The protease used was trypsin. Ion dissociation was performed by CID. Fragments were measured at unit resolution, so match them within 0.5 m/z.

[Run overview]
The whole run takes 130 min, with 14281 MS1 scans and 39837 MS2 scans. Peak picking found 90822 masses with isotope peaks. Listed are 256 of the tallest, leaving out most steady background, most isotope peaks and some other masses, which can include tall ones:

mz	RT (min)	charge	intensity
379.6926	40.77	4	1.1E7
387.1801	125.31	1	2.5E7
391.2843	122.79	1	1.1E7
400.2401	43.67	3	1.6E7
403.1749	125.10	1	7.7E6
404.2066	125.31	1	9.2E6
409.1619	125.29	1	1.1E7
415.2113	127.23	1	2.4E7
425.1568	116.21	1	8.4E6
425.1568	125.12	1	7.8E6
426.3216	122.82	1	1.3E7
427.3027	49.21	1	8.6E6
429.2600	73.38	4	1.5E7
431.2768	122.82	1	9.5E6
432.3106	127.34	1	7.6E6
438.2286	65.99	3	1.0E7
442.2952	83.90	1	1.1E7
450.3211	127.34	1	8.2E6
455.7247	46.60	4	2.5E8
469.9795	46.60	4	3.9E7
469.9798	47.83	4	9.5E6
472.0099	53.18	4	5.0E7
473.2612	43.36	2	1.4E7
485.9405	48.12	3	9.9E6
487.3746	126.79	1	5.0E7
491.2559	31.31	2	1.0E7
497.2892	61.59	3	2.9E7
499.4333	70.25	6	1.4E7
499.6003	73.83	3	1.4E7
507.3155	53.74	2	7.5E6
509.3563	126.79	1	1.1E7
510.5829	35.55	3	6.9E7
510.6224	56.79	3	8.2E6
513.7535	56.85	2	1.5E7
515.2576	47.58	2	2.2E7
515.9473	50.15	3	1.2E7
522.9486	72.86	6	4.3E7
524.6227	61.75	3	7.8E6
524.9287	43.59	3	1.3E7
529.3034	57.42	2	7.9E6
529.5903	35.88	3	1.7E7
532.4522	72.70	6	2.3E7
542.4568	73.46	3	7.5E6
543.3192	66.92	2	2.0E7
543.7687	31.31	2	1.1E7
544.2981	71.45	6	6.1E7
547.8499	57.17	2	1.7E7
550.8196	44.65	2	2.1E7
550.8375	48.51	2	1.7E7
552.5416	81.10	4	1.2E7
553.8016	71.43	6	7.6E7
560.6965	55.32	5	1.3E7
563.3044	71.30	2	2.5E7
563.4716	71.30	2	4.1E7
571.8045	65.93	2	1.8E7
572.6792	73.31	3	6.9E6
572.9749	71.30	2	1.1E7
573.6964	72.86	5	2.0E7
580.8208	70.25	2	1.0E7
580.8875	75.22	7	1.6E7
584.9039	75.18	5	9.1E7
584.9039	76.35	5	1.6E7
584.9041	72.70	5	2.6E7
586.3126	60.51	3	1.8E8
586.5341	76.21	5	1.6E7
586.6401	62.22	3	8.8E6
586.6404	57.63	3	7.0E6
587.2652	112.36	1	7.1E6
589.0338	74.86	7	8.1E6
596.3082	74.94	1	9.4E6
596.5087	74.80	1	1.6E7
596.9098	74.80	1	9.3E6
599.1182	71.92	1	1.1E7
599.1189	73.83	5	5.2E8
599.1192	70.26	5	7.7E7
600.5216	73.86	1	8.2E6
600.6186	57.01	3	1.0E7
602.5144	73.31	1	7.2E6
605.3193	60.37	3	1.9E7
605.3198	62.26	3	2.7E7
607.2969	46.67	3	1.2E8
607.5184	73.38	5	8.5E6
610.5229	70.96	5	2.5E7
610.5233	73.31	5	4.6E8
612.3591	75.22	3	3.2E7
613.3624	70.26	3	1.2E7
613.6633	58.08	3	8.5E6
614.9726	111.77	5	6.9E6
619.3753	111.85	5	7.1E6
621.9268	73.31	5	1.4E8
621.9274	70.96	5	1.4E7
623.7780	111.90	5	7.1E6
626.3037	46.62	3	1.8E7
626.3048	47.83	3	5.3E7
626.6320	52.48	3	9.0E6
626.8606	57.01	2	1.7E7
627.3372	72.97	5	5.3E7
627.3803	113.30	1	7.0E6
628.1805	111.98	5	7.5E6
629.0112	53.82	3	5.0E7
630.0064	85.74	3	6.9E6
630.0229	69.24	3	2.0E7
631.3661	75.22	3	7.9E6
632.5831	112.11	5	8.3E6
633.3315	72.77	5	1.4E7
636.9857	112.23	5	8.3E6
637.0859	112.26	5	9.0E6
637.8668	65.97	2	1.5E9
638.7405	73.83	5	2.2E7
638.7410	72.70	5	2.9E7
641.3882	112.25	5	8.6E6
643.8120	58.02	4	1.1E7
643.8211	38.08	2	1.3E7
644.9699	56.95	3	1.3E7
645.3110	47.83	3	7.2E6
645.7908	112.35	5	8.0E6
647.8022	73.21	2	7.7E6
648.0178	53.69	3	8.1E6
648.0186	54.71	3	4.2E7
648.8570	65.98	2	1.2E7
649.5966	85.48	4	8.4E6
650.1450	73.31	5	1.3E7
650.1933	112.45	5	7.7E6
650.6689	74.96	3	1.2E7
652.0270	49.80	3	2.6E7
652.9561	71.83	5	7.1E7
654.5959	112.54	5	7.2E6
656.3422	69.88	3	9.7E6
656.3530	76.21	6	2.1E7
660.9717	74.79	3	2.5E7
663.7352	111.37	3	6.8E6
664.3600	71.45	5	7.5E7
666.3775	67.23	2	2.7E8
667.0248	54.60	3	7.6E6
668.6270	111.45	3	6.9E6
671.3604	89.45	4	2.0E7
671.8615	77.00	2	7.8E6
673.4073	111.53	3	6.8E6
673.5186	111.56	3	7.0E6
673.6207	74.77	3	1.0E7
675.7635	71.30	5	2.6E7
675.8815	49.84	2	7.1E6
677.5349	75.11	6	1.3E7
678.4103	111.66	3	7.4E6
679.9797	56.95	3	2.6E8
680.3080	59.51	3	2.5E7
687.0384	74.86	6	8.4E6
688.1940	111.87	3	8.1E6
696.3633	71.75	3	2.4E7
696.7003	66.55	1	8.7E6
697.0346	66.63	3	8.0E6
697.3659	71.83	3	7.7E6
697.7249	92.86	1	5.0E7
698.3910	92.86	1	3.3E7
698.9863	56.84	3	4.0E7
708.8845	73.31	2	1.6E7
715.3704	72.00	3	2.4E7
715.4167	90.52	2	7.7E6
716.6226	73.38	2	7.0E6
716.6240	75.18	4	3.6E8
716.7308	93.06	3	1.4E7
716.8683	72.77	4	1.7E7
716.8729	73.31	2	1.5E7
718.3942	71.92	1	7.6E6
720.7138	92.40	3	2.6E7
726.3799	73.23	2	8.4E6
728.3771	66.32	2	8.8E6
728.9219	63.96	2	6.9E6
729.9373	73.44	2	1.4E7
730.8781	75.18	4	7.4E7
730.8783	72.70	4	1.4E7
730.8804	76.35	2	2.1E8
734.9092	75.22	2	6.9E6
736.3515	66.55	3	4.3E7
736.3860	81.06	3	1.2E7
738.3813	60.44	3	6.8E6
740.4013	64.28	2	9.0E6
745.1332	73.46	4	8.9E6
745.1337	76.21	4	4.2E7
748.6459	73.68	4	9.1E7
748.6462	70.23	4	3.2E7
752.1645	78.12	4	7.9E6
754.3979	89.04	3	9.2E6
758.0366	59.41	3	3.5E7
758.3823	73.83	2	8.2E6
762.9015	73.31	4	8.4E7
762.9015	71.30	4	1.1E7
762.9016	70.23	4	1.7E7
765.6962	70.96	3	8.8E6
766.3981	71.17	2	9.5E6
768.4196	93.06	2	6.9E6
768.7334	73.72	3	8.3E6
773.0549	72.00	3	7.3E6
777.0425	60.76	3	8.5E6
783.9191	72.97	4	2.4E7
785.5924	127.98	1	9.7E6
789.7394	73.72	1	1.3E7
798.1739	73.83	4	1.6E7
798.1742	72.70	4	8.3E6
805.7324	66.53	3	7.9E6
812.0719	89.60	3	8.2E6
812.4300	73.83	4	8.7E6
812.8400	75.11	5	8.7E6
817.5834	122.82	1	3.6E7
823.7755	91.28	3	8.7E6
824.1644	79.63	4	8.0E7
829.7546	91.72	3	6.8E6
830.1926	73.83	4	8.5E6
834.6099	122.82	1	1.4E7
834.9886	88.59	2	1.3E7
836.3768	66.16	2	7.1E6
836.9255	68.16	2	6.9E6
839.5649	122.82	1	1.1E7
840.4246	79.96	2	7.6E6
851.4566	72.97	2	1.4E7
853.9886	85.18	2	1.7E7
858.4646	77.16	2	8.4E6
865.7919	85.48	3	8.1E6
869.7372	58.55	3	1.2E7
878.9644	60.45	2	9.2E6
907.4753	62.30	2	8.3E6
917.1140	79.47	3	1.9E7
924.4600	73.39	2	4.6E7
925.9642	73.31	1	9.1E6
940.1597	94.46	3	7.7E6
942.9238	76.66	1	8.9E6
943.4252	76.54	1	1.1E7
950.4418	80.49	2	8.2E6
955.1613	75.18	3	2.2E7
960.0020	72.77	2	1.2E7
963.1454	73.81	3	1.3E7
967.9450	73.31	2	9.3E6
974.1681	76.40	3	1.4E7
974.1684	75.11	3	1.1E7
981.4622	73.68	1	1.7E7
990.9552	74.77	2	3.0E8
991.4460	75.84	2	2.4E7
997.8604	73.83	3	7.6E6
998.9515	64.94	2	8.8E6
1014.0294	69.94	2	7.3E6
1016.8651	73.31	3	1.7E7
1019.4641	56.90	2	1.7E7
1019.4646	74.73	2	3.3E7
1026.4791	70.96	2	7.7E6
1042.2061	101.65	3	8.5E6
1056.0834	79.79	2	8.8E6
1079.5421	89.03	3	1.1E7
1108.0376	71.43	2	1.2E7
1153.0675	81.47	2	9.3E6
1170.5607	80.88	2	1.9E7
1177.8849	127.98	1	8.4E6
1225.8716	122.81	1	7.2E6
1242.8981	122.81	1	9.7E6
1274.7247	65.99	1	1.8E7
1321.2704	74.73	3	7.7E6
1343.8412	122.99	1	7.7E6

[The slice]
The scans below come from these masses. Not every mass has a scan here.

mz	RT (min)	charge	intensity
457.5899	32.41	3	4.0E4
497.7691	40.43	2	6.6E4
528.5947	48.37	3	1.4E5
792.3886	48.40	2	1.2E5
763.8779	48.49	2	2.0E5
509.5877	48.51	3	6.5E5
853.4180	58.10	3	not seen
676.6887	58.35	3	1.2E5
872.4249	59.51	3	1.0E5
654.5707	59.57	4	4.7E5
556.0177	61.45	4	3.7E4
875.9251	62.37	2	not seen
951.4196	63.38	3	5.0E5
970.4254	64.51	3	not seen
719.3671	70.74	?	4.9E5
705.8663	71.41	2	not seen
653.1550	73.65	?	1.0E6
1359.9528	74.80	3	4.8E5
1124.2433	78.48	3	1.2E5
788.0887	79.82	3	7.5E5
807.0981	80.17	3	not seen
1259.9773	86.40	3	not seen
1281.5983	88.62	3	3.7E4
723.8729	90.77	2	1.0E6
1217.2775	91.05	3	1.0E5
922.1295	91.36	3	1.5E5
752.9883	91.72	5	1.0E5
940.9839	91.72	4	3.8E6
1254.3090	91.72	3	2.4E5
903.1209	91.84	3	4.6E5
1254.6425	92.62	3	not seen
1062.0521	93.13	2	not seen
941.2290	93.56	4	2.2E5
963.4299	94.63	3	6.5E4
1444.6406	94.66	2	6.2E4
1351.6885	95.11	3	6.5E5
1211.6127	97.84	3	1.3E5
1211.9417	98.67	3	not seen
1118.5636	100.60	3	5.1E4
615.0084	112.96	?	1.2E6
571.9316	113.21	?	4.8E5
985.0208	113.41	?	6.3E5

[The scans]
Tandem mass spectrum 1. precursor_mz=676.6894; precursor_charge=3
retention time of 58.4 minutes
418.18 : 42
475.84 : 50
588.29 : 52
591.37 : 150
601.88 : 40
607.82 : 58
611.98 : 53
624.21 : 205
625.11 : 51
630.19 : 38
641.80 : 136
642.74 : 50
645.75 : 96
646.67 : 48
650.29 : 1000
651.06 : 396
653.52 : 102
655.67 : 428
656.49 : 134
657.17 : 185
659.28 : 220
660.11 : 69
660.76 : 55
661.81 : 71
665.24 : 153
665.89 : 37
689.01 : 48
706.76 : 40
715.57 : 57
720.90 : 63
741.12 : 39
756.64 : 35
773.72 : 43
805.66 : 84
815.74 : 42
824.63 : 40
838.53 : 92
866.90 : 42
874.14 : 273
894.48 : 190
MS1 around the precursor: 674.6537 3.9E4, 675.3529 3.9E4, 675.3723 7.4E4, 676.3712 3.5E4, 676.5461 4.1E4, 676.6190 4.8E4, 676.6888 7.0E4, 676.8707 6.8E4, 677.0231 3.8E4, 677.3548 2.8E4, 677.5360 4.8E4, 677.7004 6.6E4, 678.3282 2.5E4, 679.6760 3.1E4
Ranking:
  (cam)-LASTLVHLGEYQAAVDGAR	30%
Fragment assignments: 418.18 [y4] | 588.29 [y6] | 659.28 [y7] | 660.11 [y7 13C] | 720.90 [b13++] | 756.64 [b14++]

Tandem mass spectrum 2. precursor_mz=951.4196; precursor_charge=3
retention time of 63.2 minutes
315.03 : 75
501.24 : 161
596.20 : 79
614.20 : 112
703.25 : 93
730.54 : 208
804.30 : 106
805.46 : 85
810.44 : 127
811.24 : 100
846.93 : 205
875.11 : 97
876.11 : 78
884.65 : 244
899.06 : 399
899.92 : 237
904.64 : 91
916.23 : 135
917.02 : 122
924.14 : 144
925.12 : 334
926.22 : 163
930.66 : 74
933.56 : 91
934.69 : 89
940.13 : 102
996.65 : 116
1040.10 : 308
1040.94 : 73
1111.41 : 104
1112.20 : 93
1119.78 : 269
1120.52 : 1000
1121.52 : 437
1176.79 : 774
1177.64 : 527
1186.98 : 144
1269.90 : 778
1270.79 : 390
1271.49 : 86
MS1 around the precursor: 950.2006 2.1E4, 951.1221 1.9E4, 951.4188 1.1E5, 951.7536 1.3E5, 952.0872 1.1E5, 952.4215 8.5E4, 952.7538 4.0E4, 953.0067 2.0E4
Ranking:
  NSLWIC(cam)SNEEC(cam)PGEC(cam)LVTGQSHFK	90%
Fragment assignments: 315.03 [b3] | 501.24 [b4] | 596.20 [b5-H2O] | 614.20 [b5] | 703.25 [y6] | 730.54 [y13++] | 804.30 [y7] | 810.44 [y14++] | 846.93 [y21+++] | 875.11 [y15++] | 884.65 [y22+++] | 996.65 [y17++] | 1040.10 [y18++] | 1119.78 [y19++] | 1176.79 [y20++ or y10] | 1269.90 [y21++] | 1271.49 [b22-NH3++ or b22-H2O++]

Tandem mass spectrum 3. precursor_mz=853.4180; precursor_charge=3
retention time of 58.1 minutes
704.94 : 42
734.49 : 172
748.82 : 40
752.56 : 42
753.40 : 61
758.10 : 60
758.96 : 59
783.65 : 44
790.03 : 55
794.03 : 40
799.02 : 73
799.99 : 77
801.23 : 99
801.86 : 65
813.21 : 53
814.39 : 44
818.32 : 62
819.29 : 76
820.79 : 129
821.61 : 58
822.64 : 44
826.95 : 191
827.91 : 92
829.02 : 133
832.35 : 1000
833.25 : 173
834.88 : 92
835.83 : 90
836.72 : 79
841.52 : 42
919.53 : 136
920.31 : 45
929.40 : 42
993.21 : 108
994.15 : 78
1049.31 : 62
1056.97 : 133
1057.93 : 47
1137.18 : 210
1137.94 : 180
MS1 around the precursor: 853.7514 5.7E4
Ranking:
  VWC(cam)QFLQEGC(cam)HPLVTSAVDRR	90%
Fragment assignments: 734.49 [y13++] | 799.02 [y14++] | 820.79 [y20+++] | 919.53 [y16++ or b15-H2O++] | 993.21 [y17++] | 1056.97 [b18++ or y18++] | 1137.18 [y19++]

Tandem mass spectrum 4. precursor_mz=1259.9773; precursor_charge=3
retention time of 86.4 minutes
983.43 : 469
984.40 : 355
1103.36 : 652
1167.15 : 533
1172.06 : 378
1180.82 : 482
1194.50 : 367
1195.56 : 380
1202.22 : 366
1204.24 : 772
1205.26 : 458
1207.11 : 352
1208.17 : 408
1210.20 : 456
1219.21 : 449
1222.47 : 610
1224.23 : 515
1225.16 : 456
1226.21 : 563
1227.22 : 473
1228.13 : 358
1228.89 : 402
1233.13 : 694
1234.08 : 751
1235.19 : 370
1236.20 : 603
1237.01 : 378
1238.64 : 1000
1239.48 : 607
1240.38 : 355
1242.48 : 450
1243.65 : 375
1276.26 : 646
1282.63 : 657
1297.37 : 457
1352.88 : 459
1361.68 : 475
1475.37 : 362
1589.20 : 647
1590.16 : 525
Ranking:
  SSIAELNNNIQSVSDTSSVTFQYLTLLKDM(ox)WKK isolated at M+1	50%
Fragment assignments: 1103.36 [y18++] | 1204.24 [y20++] | 1297.37 [y22++] | 1361.68 [y23++] | 1589.20 [y27++]

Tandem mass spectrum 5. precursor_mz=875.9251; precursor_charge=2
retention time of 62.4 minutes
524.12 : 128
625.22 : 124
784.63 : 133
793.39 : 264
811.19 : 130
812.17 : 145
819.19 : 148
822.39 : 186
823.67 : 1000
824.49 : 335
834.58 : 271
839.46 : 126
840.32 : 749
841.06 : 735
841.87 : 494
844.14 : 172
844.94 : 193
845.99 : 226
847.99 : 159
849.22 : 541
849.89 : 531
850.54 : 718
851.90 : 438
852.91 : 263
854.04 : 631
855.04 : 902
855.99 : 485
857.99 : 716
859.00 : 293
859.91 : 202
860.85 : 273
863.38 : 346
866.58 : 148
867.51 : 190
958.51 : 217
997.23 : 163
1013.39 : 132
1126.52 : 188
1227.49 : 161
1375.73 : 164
Ranking: no reliable match

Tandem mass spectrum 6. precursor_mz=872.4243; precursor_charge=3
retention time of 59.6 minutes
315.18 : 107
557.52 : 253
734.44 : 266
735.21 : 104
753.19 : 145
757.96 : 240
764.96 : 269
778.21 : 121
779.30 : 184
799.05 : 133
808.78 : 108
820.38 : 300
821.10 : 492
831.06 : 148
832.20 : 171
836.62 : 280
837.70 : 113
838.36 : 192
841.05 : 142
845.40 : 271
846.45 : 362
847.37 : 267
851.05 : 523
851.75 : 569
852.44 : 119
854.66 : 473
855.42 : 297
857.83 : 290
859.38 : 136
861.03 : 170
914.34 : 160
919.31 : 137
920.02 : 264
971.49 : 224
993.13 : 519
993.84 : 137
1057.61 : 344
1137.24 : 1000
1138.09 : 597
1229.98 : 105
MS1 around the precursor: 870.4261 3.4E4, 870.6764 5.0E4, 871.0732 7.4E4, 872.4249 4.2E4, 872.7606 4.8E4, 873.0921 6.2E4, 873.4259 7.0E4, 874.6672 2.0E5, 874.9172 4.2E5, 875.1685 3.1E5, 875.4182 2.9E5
Ranking:
  (cam)-VWC(cam)QFLQEGC(cam)HPLVTSAVDRR	35%
Fragment assignments: 315.18 [a2] | 557.52 [y10++] | 734.44 [y13++] | 778.21 [b5] | 799.05 [y14++] | 820.38 [y20+++] | 919.31 [y16++] | 993.13 [y17++] | 1137.24 [y19++] | 1229.98 [y20++]

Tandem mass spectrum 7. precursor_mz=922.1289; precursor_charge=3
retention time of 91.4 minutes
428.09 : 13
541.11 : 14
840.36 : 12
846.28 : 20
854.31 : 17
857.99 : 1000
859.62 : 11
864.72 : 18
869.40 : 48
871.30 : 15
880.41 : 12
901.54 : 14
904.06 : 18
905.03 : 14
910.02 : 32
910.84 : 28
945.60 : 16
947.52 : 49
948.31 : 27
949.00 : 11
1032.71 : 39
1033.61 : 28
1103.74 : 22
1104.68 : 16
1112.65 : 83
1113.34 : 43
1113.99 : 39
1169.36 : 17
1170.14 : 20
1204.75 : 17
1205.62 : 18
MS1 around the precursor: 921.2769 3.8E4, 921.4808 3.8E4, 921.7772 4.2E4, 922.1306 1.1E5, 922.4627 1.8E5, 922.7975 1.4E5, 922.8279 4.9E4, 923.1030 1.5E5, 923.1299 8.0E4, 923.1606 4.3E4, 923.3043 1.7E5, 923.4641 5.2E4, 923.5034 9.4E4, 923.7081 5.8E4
Ranking:
  DLQAIC(cam)GLSC(cam)DELSSM(cam)VLELKGLR	15%
  DLQAIC(cam)GLSC(cam)D(cam)ELSSMVLELKGLR	5%
  DLQAIC(cam)GLSC(cam)DELSSMVLELK(cam)GLR	5%
  DLQAIC(cam)GLSC(cam)DELSSMVLE(cam)LKGLR	5%
The site of the modification is ambiguous.
Fragment assignments for the leading candidate: 947.52 [y16++] | 1032.71 [y18++] | 1103.74 [y19-H2O++] | 1112.65 [y19++]

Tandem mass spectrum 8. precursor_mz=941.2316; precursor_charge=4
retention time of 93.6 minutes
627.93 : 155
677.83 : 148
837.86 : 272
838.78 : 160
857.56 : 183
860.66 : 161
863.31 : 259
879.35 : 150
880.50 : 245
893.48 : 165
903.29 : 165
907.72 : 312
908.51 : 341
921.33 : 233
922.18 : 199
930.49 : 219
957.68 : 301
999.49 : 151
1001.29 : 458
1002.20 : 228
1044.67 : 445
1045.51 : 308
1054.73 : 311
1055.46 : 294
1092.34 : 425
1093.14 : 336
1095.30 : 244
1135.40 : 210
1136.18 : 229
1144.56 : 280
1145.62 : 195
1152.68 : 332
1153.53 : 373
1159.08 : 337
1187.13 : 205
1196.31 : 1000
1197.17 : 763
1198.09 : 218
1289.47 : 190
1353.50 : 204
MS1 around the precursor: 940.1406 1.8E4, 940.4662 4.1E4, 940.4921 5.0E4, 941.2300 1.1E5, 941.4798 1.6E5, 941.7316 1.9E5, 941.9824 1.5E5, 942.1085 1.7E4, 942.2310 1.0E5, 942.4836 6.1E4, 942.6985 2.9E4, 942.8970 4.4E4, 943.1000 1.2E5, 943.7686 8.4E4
Ranking:
  SSIAELNNNIQSVSDTSSVTFQYLTLLKDMWKK isolated at M+1	20%
  SSIAELNN(deam)NIQSVSDTSSVTFQYLTLLKDMWKK	15%
  SSIAELN(deam)NNIQSVSDTSSVTFQYLTLLKDMWKK	15%
  SSIAELNNN(deam)IQSVSDTSSVTFQYLTLLKDMWKK	15%
Fragment assignments for the leading candidate: 837.86 [b16++] | 857.56 [y13++] | 930.49 [y7-H2O] | 957.68 [y15++] | 1001.29 [y16++] | 1044.67 [y17++] | 1092.34 [y28+++] | 1095.30 [y18++] | 1152.68 [y19++] | 1187.13 [y20-H2O++] | 1196.31 [y20++] | 1289.47 [y22++] | 1353.50 [y23++]

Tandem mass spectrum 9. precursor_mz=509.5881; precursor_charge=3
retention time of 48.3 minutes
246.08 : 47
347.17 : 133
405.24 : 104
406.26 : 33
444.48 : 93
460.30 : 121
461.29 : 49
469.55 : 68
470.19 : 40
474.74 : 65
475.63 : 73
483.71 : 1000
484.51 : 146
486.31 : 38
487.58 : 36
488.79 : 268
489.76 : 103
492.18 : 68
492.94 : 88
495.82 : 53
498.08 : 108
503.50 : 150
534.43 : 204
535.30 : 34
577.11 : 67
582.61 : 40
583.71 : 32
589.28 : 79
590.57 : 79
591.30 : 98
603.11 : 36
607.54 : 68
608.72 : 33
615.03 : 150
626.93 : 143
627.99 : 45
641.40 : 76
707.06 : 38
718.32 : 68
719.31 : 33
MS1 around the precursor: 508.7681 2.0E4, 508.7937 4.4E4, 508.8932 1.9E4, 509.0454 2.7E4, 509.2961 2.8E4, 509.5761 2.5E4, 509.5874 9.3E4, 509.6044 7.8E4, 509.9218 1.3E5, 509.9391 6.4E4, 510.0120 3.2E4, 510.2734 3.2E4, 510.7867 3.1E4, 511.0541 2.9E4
Ranking:
  KFEEFQEELTAR	99%
Fragment assignments: 246.08 [y2] | 347.17 [y3] | 405.24 [b3] | 406.26 [b3 13C] | 460.30 [y4] | 461.29 [y4 13C] | 534.43 [b8++] | 589.28 [y5] | 641.40 [b10++] | 718.32 [y6] | 719.31 [y6 13C]

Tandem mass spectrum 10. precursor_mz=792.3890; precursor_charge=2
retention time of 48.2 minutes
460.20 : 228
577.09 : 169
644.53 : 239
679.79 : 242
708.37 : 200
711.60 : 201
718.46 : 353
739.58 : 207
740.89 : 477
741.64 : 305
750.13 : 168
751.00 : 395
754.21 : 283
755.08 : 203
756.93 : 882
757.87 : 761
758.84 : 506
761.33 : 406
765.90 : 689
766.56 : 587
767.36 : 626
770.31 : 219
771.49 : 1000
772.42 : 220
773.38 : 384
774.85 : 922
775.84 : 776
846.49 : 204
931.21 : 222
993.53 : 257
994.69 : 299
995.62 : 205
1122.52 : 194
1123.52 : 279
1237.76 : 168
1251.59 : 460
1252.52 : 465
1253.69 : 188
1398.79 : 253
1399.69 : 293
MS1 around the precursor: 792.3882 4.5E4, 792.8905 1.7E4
Ranking:
  (cam)-KFEEFQEELTAR	25%
  K(cam)FEEFQEELTAR	10%
The site of the modification is ambiguous.
Fragment assignments for the leading candidate: 460.20 [y4] | 718.46 [y6] | 846.49 [y7] | 993.53 [y8] | 1122.52 [y9] | 1237.76 [b9] | 1251.59 [y10] | 1398.79 [y11]

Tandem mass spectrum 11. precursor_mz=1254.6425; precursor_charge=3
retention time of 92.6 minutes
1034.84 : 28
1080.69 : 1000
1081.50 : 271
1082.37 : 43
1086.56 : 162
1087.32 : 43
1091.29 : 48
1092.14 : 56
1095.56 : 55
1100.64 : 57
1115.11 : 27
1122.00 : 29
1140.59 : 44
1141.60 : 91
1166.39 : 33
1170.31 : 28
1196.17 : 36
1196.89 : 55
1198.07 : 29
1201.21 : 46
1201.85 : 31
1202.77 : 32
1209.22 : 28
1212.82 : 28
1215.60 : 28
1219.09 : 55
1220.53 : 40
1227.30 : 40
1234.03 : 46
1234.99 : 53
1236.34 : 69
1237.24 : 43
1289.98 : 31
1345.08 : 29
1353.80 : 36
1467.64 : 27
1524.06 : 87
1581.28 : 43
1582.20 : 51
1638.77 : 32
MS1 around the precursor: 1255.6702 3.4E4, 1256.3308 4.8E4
Ranking:
  SSIAELNNNIQSVSDTSSVTFQYLTLLKDMWKK isolated at M+1	45%
Fragment assignments: 1524.06 [y26++]

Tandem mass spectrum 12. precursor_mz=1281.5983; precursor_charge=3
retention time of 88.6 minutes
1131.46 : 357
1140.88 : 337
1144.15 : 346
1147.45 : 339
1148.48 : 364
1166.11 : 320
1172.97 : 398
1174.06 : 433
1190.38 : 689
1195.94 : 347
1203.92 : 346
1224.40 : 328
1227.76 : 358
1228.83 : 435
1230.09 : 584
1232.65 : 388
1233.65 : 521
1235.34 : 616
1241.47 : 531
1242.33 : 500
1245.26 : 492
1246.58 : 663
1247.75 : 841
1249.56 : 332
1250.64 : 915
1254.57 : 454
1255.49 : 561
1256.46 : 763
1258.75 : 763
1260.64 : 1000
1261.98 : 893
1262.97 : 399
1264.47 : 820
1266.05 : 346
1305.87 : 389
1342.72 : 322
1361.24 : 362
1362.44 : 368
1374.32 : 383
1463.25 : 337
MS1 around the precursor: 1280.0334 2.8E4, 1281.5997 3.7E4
Ranking:
  FTYSEKYPDETPLYEIFSQENLEDNDVSDILK isolated at M+1	15%
  FTYSEKYPDETPLYEIFSQEN(deam)LEDNDVSDILK	10%
  FTYSEKYPDETPLYEIFSQENLEDN(deam)DVSDILK	10%
  FTYSEKYPDETPLYEIFSQ(deam)ENLEDNDVSDILK	5%
Fragment assignments for the leading candidate: 1131.46 [b9] | 1147.45 [y10] | 1260.64 [y11 or b10]

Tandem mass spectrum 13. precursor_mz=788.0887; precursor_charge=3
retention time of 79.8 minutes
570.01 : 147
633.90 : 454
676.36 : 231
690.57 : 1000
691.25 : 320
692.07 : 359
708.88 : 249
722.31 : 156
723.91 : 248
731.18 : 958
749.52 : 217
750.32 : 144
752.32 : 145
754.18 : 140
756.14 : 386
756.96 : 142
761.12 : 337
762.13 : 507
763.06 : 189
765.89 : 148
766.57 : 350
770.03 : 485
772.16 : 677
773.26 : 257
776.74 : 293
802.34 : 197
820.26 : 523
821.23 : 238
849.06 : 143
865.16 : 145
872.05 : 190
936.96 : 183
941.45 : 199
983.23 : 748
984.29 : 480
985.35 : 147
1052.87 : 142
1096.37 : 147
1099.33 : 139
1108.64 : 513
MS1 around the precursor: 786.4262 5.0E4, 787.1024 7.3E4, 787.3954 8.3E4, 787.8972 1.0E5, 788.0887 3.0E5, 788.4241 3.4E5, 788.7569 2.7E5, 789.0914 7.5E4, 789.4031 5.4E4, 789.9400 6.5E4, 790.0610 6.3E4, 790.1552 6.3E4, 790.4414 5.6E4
Ranking:
  KLLVDSQLLQQLYQDSDDLK	90%
Fragment assignments: 570.01 [b10++] | 633.90 [b11++] | 690.57 [b12++] | 692.07 [y6] | 772.16 [b13++] | 820.26 [y7] | 821.23 [y7 13C] | 936.96 [b16++] | 983.23 [y8] | 984.29 [y8 13C] | 1096.37 [y9] | 1108.64 [b19++]

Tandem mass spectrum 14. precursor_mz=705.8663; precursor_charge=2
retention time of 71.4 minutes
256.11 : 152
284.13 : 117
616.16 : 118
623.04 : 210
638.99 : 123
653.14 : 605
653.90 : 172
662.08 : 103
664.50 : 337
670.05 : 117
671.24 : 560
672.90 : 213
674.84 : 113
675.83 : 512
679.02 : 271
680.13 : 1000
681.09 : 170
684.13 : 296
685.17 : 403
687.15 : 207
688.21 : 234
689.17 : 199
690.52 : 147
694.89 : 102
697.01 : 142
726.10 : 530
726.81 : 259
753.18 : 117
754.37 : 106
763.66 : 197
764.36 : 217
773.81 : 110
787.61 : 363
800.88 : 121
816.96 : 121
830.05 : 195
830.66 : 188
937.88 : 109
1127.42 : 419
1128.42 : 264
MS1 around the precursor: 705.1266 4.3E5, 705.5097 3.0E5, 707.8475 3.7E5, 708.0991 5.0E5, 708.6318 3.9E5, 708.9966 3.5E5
Ranking:
  (cam)-IIFNLNDFETK	30%
Fragment assignments: 256.11 [a2] | 284.13 [b2] | 697.01 [precursor-H2O++] | 753.18 [y6] | 1127.42 [y9] | 1128.42 [y9 13C]

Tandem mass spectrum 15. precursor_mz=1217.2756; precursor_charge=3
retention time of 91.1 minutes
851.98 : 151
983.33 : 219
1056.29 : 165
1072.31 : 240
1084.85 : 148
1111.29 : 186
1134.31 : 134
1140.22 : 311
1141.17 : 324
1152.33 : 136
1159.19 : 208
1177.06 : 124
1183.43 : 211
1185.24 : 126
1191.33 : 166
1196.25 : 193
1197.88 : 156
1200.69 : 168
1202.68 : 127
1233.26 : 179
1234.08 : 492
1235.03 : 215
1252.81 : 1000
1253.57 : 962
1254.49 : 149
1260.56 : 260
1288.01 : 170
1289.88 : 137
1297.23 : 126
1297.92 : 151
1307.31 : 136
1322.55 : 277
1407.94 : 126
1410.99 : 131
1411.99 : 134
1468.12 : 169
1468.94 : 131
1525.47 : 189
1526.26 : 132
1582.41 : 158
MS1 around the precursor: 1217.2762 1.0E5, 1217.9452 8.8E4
Ranking:
  SSIAELNNNIQSVSDTSSVTFQYLTLLKDM(ox)WK isolated at M+1	50%
Fragment assignments: 851.98 [y13++] | 1140.22 [y19++] | 1159.19 [y30+++] | 1233.26 [y21++] | 1297.23 [y22++] | 1410.99 [y24++] | 1468.12 [y25++]

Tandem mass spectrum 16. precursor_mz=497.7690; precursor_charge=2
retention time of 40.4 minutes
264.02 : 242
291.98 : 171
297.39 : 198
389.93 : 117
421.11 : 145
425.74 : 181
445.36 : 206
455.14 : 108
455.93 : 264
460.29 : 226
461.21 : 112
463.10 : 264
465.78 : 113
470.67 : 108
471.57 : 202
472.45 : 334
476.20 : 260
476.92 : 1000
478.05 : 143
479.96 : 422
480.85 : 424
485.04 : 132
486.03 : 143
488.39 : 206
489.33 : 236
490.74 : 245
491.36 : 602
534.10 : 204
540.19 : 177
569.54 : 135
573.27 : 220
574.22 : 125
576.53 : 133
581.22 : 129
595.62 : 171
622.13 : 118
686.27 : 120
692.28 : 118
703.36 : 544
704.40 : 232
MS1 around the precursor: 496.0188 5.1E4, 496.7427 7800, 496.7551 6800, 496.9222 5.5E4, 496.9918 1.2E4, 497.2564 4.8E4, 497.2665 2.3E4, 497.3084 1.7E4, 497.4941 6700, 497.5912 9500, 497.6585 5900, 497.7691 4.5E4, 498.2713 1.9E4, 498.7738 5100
Ranking:
  (cam)-SFGSAVLTR	25%
  SGYLLPDTK isolated at M+1	20%
More than one sequence is compatible with the scan.
Fragment assignments for the leading candidate: 264.02 [a2] | 291.98 [b2] | 488.39 [y4] | 703.36 [y7] | 704.40 [y7 13C]

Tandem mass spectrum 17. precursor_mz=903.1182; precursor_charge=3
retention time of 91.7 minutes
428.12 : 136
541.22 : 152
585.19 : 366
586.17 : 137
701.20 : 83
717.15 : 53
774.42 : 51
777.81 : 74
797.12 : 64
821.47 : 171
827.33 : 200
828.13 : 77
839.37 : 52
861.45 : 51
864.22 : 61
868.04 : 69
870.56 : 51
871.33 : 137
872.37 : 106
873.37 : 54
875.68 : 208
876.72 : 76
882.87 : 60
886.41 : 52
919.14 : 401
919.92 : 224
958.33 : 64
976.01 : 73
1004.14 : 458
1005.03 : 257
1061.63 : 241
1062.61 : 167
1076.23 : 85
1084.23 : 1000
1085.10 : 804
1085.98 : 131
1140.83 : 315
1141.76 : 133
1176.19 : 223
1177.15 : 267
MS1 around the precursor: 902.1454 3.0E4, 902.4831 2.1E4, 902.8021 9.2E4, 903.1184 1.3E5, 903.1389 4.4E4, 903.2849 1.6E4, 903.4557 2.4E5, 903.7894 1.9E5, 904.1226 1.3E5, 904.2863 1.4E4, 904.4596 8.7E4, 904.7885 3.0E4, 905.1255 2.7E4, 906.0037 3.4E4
Ranking:
  DLQAIC(cam)GLSC(cam)DELSSMVLELKGLR	90%
Fragment assignments: 428.12 [b4] | 541.22 [b5] | 701.20 [b6] | 827.33 [y22+++] | 871.33 [b8] | 875.68 [y15++] | 919.14 [y16++] | 958.33 [b9] | 1004.14 [y18++] | 1061.63 [b19++] | 1084.23 [y19++] | 1140.83 [y20++] | 1176.19 [y21++]

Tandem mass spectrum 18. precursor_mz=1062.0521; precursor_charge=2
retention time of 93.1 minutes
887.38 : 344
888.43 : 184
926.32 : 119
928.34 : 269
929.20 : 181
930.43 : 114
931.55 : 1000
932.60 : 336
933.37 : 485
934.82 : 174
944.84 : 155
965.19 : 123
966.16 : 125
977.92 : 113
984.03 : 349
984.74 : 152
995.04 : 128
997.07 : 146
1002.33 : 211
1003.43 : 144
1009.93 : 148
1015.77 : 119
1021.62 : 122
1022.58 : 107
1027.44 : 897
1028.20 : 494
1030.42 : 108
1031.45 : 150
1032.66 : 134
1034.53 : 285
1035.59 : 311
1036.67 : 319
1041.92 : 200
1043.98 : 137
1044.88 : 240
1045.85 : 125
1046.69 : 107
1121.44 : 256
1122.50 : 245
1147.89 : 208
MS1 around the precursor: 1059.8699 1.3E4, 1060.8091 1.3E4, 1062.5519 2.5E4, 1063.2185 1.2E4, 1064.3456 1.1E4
Ranking:
  GDLLIEFDVSFPDVISAASK	60%
Fragment assignments: 887.38 [y9] | 888.43 [y9 13C] | 1002.33 [b9] | 1003.43 [b9 13C] | 1034.53 [y10] | 1121.44 [y11]

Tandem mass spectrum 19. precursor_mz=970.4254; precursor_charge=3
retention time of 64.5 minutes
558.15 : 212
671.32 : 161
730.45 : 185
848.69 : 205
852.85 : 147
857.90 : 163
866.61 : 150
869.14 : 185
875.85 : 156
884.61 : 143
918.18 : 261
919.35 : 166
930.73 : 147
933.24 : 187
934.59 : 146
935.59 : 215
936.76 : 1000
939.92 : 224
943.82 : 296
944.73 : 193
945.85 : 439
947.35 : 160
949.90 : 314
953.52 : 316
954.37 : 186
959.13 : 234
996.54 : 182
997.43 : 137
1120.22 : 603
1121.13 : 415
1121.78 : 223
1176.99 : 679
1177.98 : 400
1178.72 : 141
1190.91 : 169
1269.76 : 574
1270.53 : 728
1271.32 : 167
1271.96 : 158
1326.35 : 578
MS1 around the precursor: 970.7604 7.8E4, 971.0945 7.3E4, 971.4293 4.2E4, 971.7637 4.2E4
Ranking:
  (cam)-NSLWIC(cam)SNEEC(cam)PGEC(cam)LVTGQSHFK	35%
Fragment assignments: 558.15 [b4] | 671.32 [b5] | 730.45 [y13++] | 884.61 [y22+++] | 918.18 [b7] | 919.35 [b7 13C] | 947.35 [b15++] | 996.54 [y17++] | 1120.22 [y19++] | 1176.99 [y20++] | 1269.76 [y21++] | 1326.35 [y22++]

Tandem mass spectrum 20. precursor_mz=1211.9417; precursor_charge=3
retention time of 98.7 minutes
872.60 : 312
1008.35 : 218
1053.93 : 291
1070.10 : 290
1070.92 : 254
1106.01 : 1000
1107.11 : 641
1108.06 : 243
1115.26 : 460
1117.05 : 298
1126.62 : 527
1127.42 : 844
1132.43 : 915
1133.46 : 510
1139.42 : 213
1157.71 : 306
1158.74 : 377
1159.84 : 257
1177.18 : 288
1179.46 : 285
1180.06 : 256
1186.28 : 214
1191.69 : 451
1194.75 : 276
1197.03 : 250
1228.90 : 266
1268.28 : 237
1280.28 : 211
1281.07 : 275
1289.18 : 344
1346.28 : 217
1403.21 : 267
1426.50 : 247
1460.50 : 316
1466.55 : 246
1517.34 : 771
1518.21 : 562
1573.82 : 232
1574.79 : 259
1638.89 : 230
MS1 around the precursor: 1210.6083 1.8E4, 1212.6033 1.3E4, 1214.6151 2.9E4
Ranking:
  SSIAELNNNIQSVSDTSSVTFQ(deam)YLTLLKDMWK	30%
  SSIAELNNN(deam)IQSVSDTSSVTFQYLTLLKDMWK	5%
The site of the modification is ambiguous.
Fragment assignments for the leading candidate: 1132.43 [y19++] | 1346.28 [y23++] | 1403.21 [y24++] | 1460.50 [y25++] | 1517.34 [y26++] | 1573.82 [y27++]

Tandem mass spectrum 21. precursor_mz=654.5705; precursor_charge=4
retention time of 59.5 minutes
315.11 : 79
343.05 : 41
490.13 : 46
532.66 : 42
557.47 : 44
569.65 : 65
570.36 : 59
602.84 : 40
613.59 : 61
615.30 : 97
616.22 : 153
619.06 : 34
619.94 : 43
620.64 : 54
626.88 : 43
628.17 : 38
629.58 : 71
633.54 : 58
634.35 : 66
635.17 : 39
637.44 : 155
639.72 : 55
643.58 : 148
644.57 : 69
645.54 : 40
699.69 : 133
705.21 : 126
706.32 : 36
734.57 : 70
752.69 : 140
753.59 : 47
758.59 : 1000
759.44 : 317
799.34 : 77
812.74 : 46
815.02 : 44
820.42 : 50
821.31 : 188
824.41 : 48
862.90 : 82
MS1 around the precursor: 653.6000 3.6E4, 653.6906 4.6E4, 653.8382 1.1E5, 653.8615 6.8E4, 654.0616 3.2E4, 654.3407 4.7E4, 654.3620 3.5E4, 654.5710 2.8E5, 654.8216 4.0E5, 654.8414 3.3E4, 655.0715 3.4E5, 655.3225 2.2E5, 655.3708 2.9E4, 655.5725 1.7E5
Ranking:
  (cam)-VWC(cam)QFLQEGC(cam)HPLVTSAVDRR	65%
Fragment assignments: 315.11 [a2] | 343.05 [b2] | 557.47 [y10++] | 616.22 [y5] | 705.21 [y18+++] | 734.57 [y13++] | 758.59 [y19+++] | 862.90 [y15++]

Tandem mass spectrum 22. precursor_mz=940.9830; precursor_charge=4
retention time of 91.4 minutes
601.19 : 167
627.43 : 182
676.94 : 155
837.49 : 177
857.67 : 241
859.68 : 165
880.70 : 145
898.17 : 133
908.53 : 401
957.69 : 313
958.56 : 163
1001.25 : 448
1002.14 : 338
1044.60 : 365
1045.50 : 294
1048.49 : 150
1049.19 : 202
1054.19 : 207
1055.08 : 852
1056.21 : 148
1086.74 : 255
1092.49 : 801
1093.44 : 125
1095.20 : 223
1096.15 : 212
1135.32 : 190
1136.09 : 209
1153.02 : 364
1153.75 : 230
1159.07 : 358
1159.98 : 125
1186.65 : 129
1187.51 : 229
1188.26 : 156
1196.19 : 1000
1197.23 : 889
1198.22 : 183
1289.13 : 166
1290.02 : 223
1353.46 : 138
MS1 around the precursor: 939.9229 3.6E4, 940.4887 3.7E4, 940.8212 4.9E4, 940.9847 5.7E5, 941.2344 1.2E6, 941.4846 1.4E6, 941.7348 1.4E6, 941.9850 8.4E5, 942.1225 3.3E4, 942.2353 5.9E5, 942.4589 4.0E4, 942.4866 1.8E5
Ranking:
  SSIAELNNNIQSVSDTSSVTFQYLTLLKDMWKK	90%
Fragment assignments: 601.19 [b6] | 837.49 [b16++] | 857.67 [y13++] | 957.69 [y15++] | 1001.25 [y16++] | 1044.60 [y17++] | 1095.20 [y18++] | 1153.02 [y19++ or b22-H2O++] | 1159.07 [y30+++] | 1196.19 [y20++] | 1289.13 [y22++] | 1353.46 [y23++]

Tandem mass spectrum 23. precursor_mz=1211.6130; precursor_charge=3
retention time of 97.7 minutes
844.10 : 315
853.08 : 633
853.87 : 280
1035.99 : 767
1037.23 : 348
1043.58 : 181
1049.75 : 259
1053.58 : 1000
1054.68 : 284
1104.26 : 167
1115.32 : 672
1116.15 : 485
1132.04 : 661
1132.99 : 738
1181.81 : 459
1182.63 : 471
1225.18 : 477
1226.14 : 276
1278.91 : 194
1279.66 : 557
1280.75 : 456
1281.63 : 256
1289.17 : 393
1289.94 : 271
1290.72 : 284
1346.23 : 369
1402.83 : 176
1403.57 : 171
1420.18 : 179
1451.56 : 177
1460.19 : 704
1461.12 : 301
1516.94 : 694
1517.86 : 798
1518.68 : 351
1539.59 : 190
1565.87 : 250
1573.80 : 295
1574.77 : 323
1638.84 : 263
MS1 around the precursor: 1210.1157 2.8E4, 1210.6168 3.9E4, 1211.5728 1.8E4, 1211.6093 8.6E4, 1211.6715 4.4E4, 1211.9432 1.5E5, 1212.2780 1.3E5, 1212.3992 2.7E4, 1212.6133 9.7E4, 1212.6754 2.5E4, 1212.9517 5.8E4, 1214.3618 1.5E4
Relative to scan 22, the neutral mass is about 128.09 Da lighter. Shifted by that mass, divided by the ion's charge: that scan's y20++ to 1132.04 (y19++ here), y22++ to 1225.18 (y21++ here), y23++ to 1289.17 (y22++ here).
Ranking:
  SSIAELNNNIQSVSDTSSVTFQYLTLLKDMWK	90%
Fragment assignments: 844.10 [y13++] | 1132.04 [y19++] | 1181.81 [y20++] | 1182.63 [y31+++] | 1225.18 [y21++] | 1289.17 [y22++] | 1402.83 [y24++] | 1460.19 [y25++] | 1516.94 [y26++] | 1573.80 [y27++]

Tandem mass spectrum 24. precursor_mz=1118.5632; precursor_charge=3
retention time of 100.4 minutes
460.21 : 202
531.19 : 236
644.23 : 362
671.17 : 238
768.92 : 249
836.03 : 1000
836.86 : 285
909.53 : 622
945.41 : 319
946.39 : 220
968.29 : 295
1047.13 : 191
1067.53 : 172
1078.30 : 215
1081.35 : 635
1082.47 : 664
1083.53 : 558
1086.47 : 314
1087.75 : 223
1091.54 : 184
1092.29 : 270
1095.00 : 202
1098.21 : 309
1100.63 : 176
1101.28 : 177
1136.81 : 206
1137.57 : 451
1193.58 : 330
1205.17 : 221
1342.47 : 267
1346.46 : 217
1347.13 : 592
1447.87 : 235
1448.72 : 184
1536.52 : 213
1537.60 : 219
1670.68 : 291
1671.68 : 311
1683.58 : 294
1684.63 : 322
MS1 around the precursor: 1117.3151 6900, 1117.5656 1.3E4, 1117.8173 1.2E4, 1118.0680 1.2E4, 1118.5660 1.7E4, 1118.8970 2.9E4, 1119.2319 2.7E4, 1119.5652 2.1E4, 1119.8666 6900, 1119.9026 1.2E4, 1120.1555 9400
Ranking:
  (cam)-SPLSAASPAELPTEGAFPDGVEDISTLLADVAR	35%
Fragment assignments: 460.21 [y4] | 531.19 [y5] | 644.23 [y6] | 671.17 [b7] | 768.92 [b16++] | 836.03 [y16++] | 909.53 [y17++] | 945.41 [y9] | 946.39 [y9 13C] | 968.29 [b10] | 1081.35 [b11] | 1136.81 [y22++] | 1193.58 [y23++] | 1205.17 [b24++] | 1342.47 [y26++] | 1346.46 [b27-H2O++] | 1447.87 [b29++ or y29-H2O++] | 1536.52 [b16] | 1537.60 [b16 13C] | 1670.68 [y16] | 1671.68 [y16 13C] | 1683.58 [b17] | 1684.63 [b17 13C]

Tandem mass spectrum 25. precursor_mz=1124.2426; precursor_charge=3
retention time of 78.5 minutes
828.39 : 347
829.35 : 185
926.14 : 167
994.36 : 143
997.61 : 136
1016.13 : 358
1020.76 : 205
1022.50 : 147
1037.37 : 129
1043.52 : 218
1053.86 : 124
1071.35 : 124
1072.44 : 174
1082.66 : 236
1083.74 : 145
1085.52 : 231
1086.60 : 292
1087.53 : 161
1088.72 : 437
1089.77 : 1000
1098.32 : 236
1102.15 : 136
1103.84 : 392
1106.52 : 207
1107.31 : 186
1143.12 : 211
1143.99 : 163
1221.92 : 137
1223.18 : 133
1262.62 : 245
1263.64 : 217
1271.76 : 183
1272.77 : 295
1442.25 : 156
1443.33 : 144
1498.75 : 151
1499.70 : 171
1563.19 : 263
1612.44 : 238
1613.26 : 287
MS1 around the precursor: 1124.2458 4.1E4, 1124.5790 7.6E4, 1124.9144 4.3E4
Ranking: unidentified

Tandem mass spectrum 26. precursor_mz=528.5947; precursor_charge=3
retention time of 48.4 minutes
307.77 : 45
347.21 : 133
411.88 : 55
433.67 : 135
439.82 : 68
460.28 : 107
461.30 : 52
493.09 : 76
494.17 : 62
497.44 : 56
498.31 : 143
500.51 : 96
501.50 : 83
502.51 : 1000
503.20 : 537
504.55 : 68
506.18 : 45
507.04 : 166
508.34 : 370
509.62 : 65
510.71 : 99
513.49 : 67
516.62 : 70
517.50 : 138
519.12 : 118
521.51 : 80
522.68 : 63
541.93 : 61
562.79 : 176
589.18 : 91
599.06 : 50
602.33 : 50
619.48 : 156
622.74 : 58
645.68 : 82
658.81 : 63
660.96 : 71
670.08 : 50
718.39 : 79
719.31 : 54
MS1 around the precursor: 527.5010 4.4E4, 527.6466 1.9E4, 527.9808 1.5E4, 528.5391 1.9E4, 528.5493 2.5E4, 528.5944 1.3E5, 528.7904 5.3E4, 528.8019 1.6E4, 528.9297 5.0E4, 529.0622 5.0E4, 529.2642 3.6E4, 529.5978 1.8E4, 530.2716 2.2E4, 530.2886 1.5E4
Ranking:
  (cam)-KFEEFQEELTAR	40%
  KFEE(cam)FQEELTAR	10%
  K(cam)FEEFQEELTAR	10%
  KFE(cam)EFQEELTAR	10%
The site of the modification is ambiguous.
Fragment assignments for the leading candidate: 347.21 [y3] | 433.67 [b6++] | 460.28 [y4] | 497.44 [y8++] | 498.31 [b7++] | 562.79 [b8++] | 589.18 [y5] | 619.48 [b9++] | 718.39 [y6]

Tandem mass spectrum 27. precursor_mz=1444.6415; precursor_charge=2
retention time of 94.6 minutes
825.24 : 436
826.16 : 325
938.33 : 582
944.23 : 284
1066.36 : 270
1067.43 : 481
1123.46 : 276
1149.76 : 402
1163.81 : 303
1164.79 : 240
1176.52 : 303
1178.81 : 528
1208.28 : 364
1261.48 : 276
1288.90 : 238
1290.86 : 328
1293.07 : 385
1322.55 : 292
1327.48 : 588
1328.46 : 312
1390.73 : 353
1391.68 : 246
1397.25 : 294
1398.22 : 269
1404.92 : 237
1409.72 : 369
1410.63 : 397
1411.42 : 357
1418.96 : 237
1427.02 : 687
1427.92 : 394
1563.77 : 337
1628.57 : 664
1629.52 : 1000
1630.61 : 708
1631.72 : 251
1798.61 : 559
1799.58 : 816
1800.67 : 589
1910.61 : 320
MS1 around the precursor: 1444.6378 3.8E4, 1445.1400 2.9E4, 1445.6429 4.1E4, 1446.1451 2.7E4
Ranking:
  STDYANFYQGLWDC(cam)TGALSDELSFK	90%
Fragment assignments: 825.24 [y7] | 938.33 [y8] | 944.23 [b8-H2O] | 1066.36 [y10] | 1293.07 [y22++] | 1327.48 [y12] | 1328.46 [y12 13C] | 1628.57 [y14] | 1798.61 [y16]

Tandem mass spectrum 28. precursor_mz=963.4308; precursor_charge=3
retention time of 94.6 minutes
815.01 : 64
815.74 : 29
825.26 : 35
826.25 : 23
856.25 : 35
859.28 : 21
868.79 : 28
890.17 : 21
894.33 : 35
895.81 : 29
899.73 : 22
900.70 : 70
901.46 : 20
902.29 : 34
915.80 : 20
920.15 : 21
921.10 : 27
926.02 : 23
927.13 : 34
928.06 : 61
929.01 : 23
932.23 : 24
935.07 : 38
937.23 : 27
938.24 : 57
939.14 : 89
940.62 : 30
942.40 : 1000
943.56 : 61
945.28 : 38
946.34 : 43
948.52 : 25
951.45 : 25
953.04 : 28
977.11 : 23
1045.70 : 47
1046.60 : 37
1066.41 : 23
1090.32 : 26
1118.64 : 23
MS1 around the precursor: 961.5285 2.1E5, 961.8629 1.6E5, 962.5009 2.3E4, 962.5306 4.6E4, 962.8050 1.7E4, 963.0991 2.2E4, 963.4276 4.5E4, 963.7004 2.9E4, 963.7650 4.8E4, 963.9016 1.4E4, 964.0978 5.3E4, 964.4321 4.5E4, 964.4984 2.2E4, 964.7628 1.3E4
Ranking:
  STDYANFYQGLWDC(cam)TGALSDELSFK	90%
Fragment assignments: 825.26 [y7] | 826.25 [y7 13C] | 1066.41 [y10] | 1090.32 [b9]

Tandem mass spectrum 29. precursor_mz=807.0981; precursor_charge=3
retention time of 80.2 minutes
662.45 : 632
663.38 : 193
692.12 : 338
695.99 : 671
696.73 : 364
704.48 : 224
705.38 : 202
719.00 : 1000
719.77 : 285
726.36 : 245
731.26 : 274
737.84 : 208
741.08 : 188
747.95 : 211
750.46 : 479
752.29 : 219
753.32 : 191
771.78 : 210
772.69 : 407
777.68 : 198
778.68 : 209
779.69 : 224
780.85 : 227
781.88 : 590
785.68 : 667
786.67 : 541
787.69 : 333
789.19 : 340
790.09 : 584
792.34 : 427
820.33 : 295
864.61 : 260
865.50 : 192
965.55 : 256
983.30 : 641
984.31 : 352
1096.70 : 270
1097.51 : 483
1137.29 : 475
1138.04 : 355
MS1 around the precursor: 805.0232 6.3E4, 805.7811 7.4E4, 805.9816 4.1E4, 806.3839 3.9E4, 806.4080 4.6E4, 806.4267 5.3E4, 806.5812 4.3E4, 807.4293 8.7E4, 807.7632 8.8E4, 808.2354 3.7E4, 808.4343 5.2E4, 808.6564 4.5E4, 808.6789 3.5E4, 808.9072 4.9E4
Ranking:
  (cam)-KLLVDSQLLQQLYQDSDDLK	30%
Fragment assignments: 662.45 [b11++] | 692.12 [y6] | 719.00 [b12++] | 790.09 [y13++] | 820.33 [y7] | 864.61 [b14++] | 965.55 [b16++] | 983.30 [y8] | 984.31 [y8 13C] | 1137.29 [b19++]

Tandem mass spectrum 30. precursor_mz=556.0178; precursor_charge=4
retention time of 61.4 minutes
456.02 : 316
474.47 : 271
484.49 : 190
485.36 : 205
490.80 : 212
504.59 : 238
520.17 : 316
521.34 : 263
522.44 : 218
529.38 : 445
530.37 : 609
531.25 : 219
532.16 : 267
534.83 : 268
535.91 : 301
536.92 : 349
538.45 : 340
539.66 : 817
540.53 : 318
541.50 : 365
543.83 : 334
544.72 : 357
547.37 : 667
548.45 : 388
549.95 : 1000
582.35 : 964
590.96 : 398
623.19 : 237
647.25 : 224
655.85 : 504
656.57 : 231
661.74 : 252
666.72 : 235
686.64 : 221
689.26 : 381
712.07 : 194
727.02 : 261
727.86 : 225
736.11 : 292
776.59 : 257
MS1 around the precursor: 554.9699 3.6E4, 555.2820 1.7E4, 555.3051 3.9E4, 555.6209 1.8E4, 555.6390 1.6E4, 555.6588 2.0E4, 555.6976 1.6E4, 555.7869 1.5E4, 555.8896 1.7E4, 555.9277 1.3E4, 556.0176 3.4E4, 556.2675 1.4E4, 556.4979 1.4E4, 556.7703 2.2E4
Ranking:
  (cam)-VSHLEQC(cam)FSELSNMAAGRK	15%
  VSH(cam)LEQC(cam)FSELSNMAAGRK	15%
The site of the modification is ambiguous.
Fragment assignments for the leading candidate: 474.47 [y9++] | 582.35 [y11++] | 623.19 [b5] | 655.85 [y12++] | 689.26 [y18+++] | 736.11 [y13++]

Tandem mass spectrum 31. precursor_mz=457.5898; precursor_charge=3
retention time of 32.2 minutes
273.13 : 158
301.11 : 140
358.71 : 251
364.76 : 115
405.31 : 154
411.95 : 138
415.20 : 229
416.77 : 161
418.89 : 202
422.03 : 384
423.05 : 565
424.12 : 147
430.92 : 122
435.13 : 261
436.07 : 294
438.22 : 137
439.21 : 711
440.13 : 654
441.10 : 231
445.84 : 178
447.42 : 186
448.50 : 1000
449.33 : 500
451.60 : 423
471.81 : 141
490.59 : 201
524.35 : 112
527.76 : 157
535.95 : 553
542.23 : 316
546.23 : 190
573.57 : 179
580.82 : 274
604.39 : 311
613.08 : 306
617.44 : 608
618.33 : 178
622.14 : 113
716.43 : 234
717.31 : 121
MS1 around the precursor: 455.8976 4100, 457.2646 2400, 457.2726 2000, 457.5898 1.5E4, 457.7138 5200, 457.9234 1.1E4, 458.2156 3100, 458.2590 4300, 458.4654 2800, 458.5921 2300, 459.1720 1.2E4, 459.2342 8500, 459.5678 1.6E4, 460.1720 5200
Ranking:
  HYGALIGLNREK	99%
Fragment assignments: 273.13 [a2] | 301.11 [b2] | 358.71 [y6++] | 415.20 [y7++ or y3-NH3] | 451.60 [precursor-H2O+++] | 471.81 [y8++] | 535.95 [y10++] | 542.23 [b5] | 546.23 [y4] | 613.08 [b11++] | 617.44 [y11++] | 716.43 [y6] | 717.31 [y6 13C]

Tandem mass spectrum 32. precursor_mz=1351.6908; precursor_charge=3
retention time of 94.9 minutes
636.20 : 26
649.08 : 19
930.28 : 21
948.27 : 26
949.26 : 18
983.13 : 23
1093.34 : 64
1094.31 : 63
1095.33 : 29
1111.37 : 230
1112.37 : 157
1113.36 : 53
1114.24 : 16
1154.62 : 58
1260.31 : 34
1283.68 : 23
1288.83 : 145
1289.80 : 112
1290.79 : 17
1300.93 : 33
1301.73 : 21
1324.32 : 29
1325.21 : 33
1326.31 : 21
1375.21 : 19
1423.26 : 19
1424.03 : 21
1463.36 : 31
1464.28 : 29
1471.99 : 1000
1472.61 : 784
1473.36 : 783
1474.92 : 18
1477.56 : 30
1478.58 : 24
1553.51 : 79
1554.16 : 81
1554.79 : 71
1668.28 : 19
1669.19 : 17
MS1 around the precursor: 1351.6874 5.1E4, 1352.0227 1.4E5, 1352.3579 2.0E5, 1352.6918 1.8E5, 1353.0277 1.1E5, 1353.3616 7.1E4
Ranking:
  SDLFQEDLYPPTAGPDPALTAEEWLGGRDAGPLLISLK	60%
Fragment assignments: 930.28 [b8-H2O] | 948.27 [b8] | 949.26 [b8 13C] | 1093.34 [b9-H2O] | 1111.37 [b9] | 1112.37 [b9 13C] | 1260.31 [y24++] | 1288.83 [y25++] | 1324.32 [y26++] | 1471.99 [y29++] | 1477.56 [b13] | 1478.58 [b13 13C] | 1553.51 [y30++]

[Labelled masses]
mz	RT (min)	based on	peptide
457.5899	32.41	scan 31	HYGALIGLNREK
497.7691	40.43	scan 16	(cam)-SFGSAVLTR (only a guess)
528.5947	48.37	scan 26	(cam)-KFEEFQEELTAR (only a guess)
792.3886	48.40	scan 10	(cam)-KFEEFQEELTAR (only a guess)
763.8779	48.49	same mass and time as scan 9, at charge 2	KFEEFQEELTAR
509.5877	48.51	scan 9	KFEEFQEELTAR
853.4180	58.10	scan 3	VWC(cam)QFLQEGC(cam)HPLVTSAVDRR
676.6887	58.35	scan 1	(cam)-LASTLVHLGEYQAAVDGAR (only a guess)
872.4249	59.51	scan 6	(cam)-VWC(cam)QFLQEGC(cam)HPLVTSAVDRR (only a guess)
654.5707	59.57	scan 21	(cam)-VWC(cam)QFLQEGC(cam)HPLVTSAVDRR (uncertain)
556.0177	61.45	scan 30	(cam)-VSHLEQC(cam)FSELSNMAAGRK (only a guess)
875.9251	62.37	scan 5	unknown
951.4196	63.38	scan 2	NSLWIC(cam)SNEEC(cam)PGEC(cam)LVTGQSHFK
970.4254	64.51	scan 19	(cam)-NSLWIC(cam)SNEEC(cam)PGEC(cam)LVTGQSHFK (only a guess)
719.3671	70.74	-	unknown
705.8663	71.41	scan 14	(cam)-IIFNLNDFETK (only a guess)
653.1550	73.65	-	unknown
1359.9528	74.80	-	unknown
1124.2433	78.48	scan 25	unknown
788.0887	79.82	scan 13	KLLVDSQLLQQLYQDSDDLK
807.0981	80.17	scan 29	(cam)-KLLVDSQLLQQLYQDSDDLK (only a guess)
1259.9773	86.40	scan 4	SSIAELNNNIQSVSDTSSVTFQYLTLLKDM(ox)WKK isolated at M+1 (uncertain)
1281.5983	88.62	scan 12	FTYSEKYPDETPLYEIFSQENLEDNDVSDILK isolated at M+1 (only a guess)
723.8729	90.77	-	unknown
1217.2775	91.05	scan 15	SSIAELNNNIQSVSDTSSVTFQYLTLLKDM(ox)WK isolated at M+1 (only a guess)
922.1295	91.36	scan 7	DLQAIC(cam)GLSC(cam)DELSSM(cam)VLELKGLR (only a guess)
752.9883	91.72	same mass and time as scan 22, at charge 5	SSIAELNNNIQSVSDTSSVTFQYLTLLKDMWKK
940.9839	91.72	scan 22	SSIAELNNNIQSVSDTSSVTFQYLTLLKDMWKK
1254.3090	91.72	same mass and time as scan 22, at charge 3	SSIAELNNNIQSVSDTSSVTFQYLTLLKDMWKK
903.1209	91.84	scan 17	DLQAIC(cam)GLSC(cam)DELSSMVLELKGLR
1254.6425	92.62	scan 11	SSIAELNNNIQSVSDTSSVTFQYLTLLKDMWKK isolated at M+1 (only a guess)
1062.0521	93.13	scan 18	GDLLIEFDVSFPDVISAASK (uncertain)
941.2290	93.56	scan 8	SSIAELNNNIQSVSDTSSVTFQYLTLLKDMWKK isolated at M+1 (only a guess)
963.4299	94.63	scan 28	STDYANFYQGLWDC(cam)TGALSDELSFK
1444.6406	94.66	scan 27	STDYANFYQGLWDC(cam)TGALSDELSFK
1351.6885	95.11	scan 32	SDLFQEDLYPPTAGPDPALTAEEWLGGRDAGPLLISLK (uncertain)
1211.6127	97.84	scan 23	SSIAELNNNIQSVSDTSSVTFQYLTLLKDMWK
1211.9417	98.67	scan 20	SSIAELNNNIQSVSDTSSVTFQ(deam)YLTLLKDMWK (only a guess)
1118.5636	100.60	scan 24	(cam)-SPLSAASPAELPTEGAFPDGVEDISTLLADVAR (only a guess)
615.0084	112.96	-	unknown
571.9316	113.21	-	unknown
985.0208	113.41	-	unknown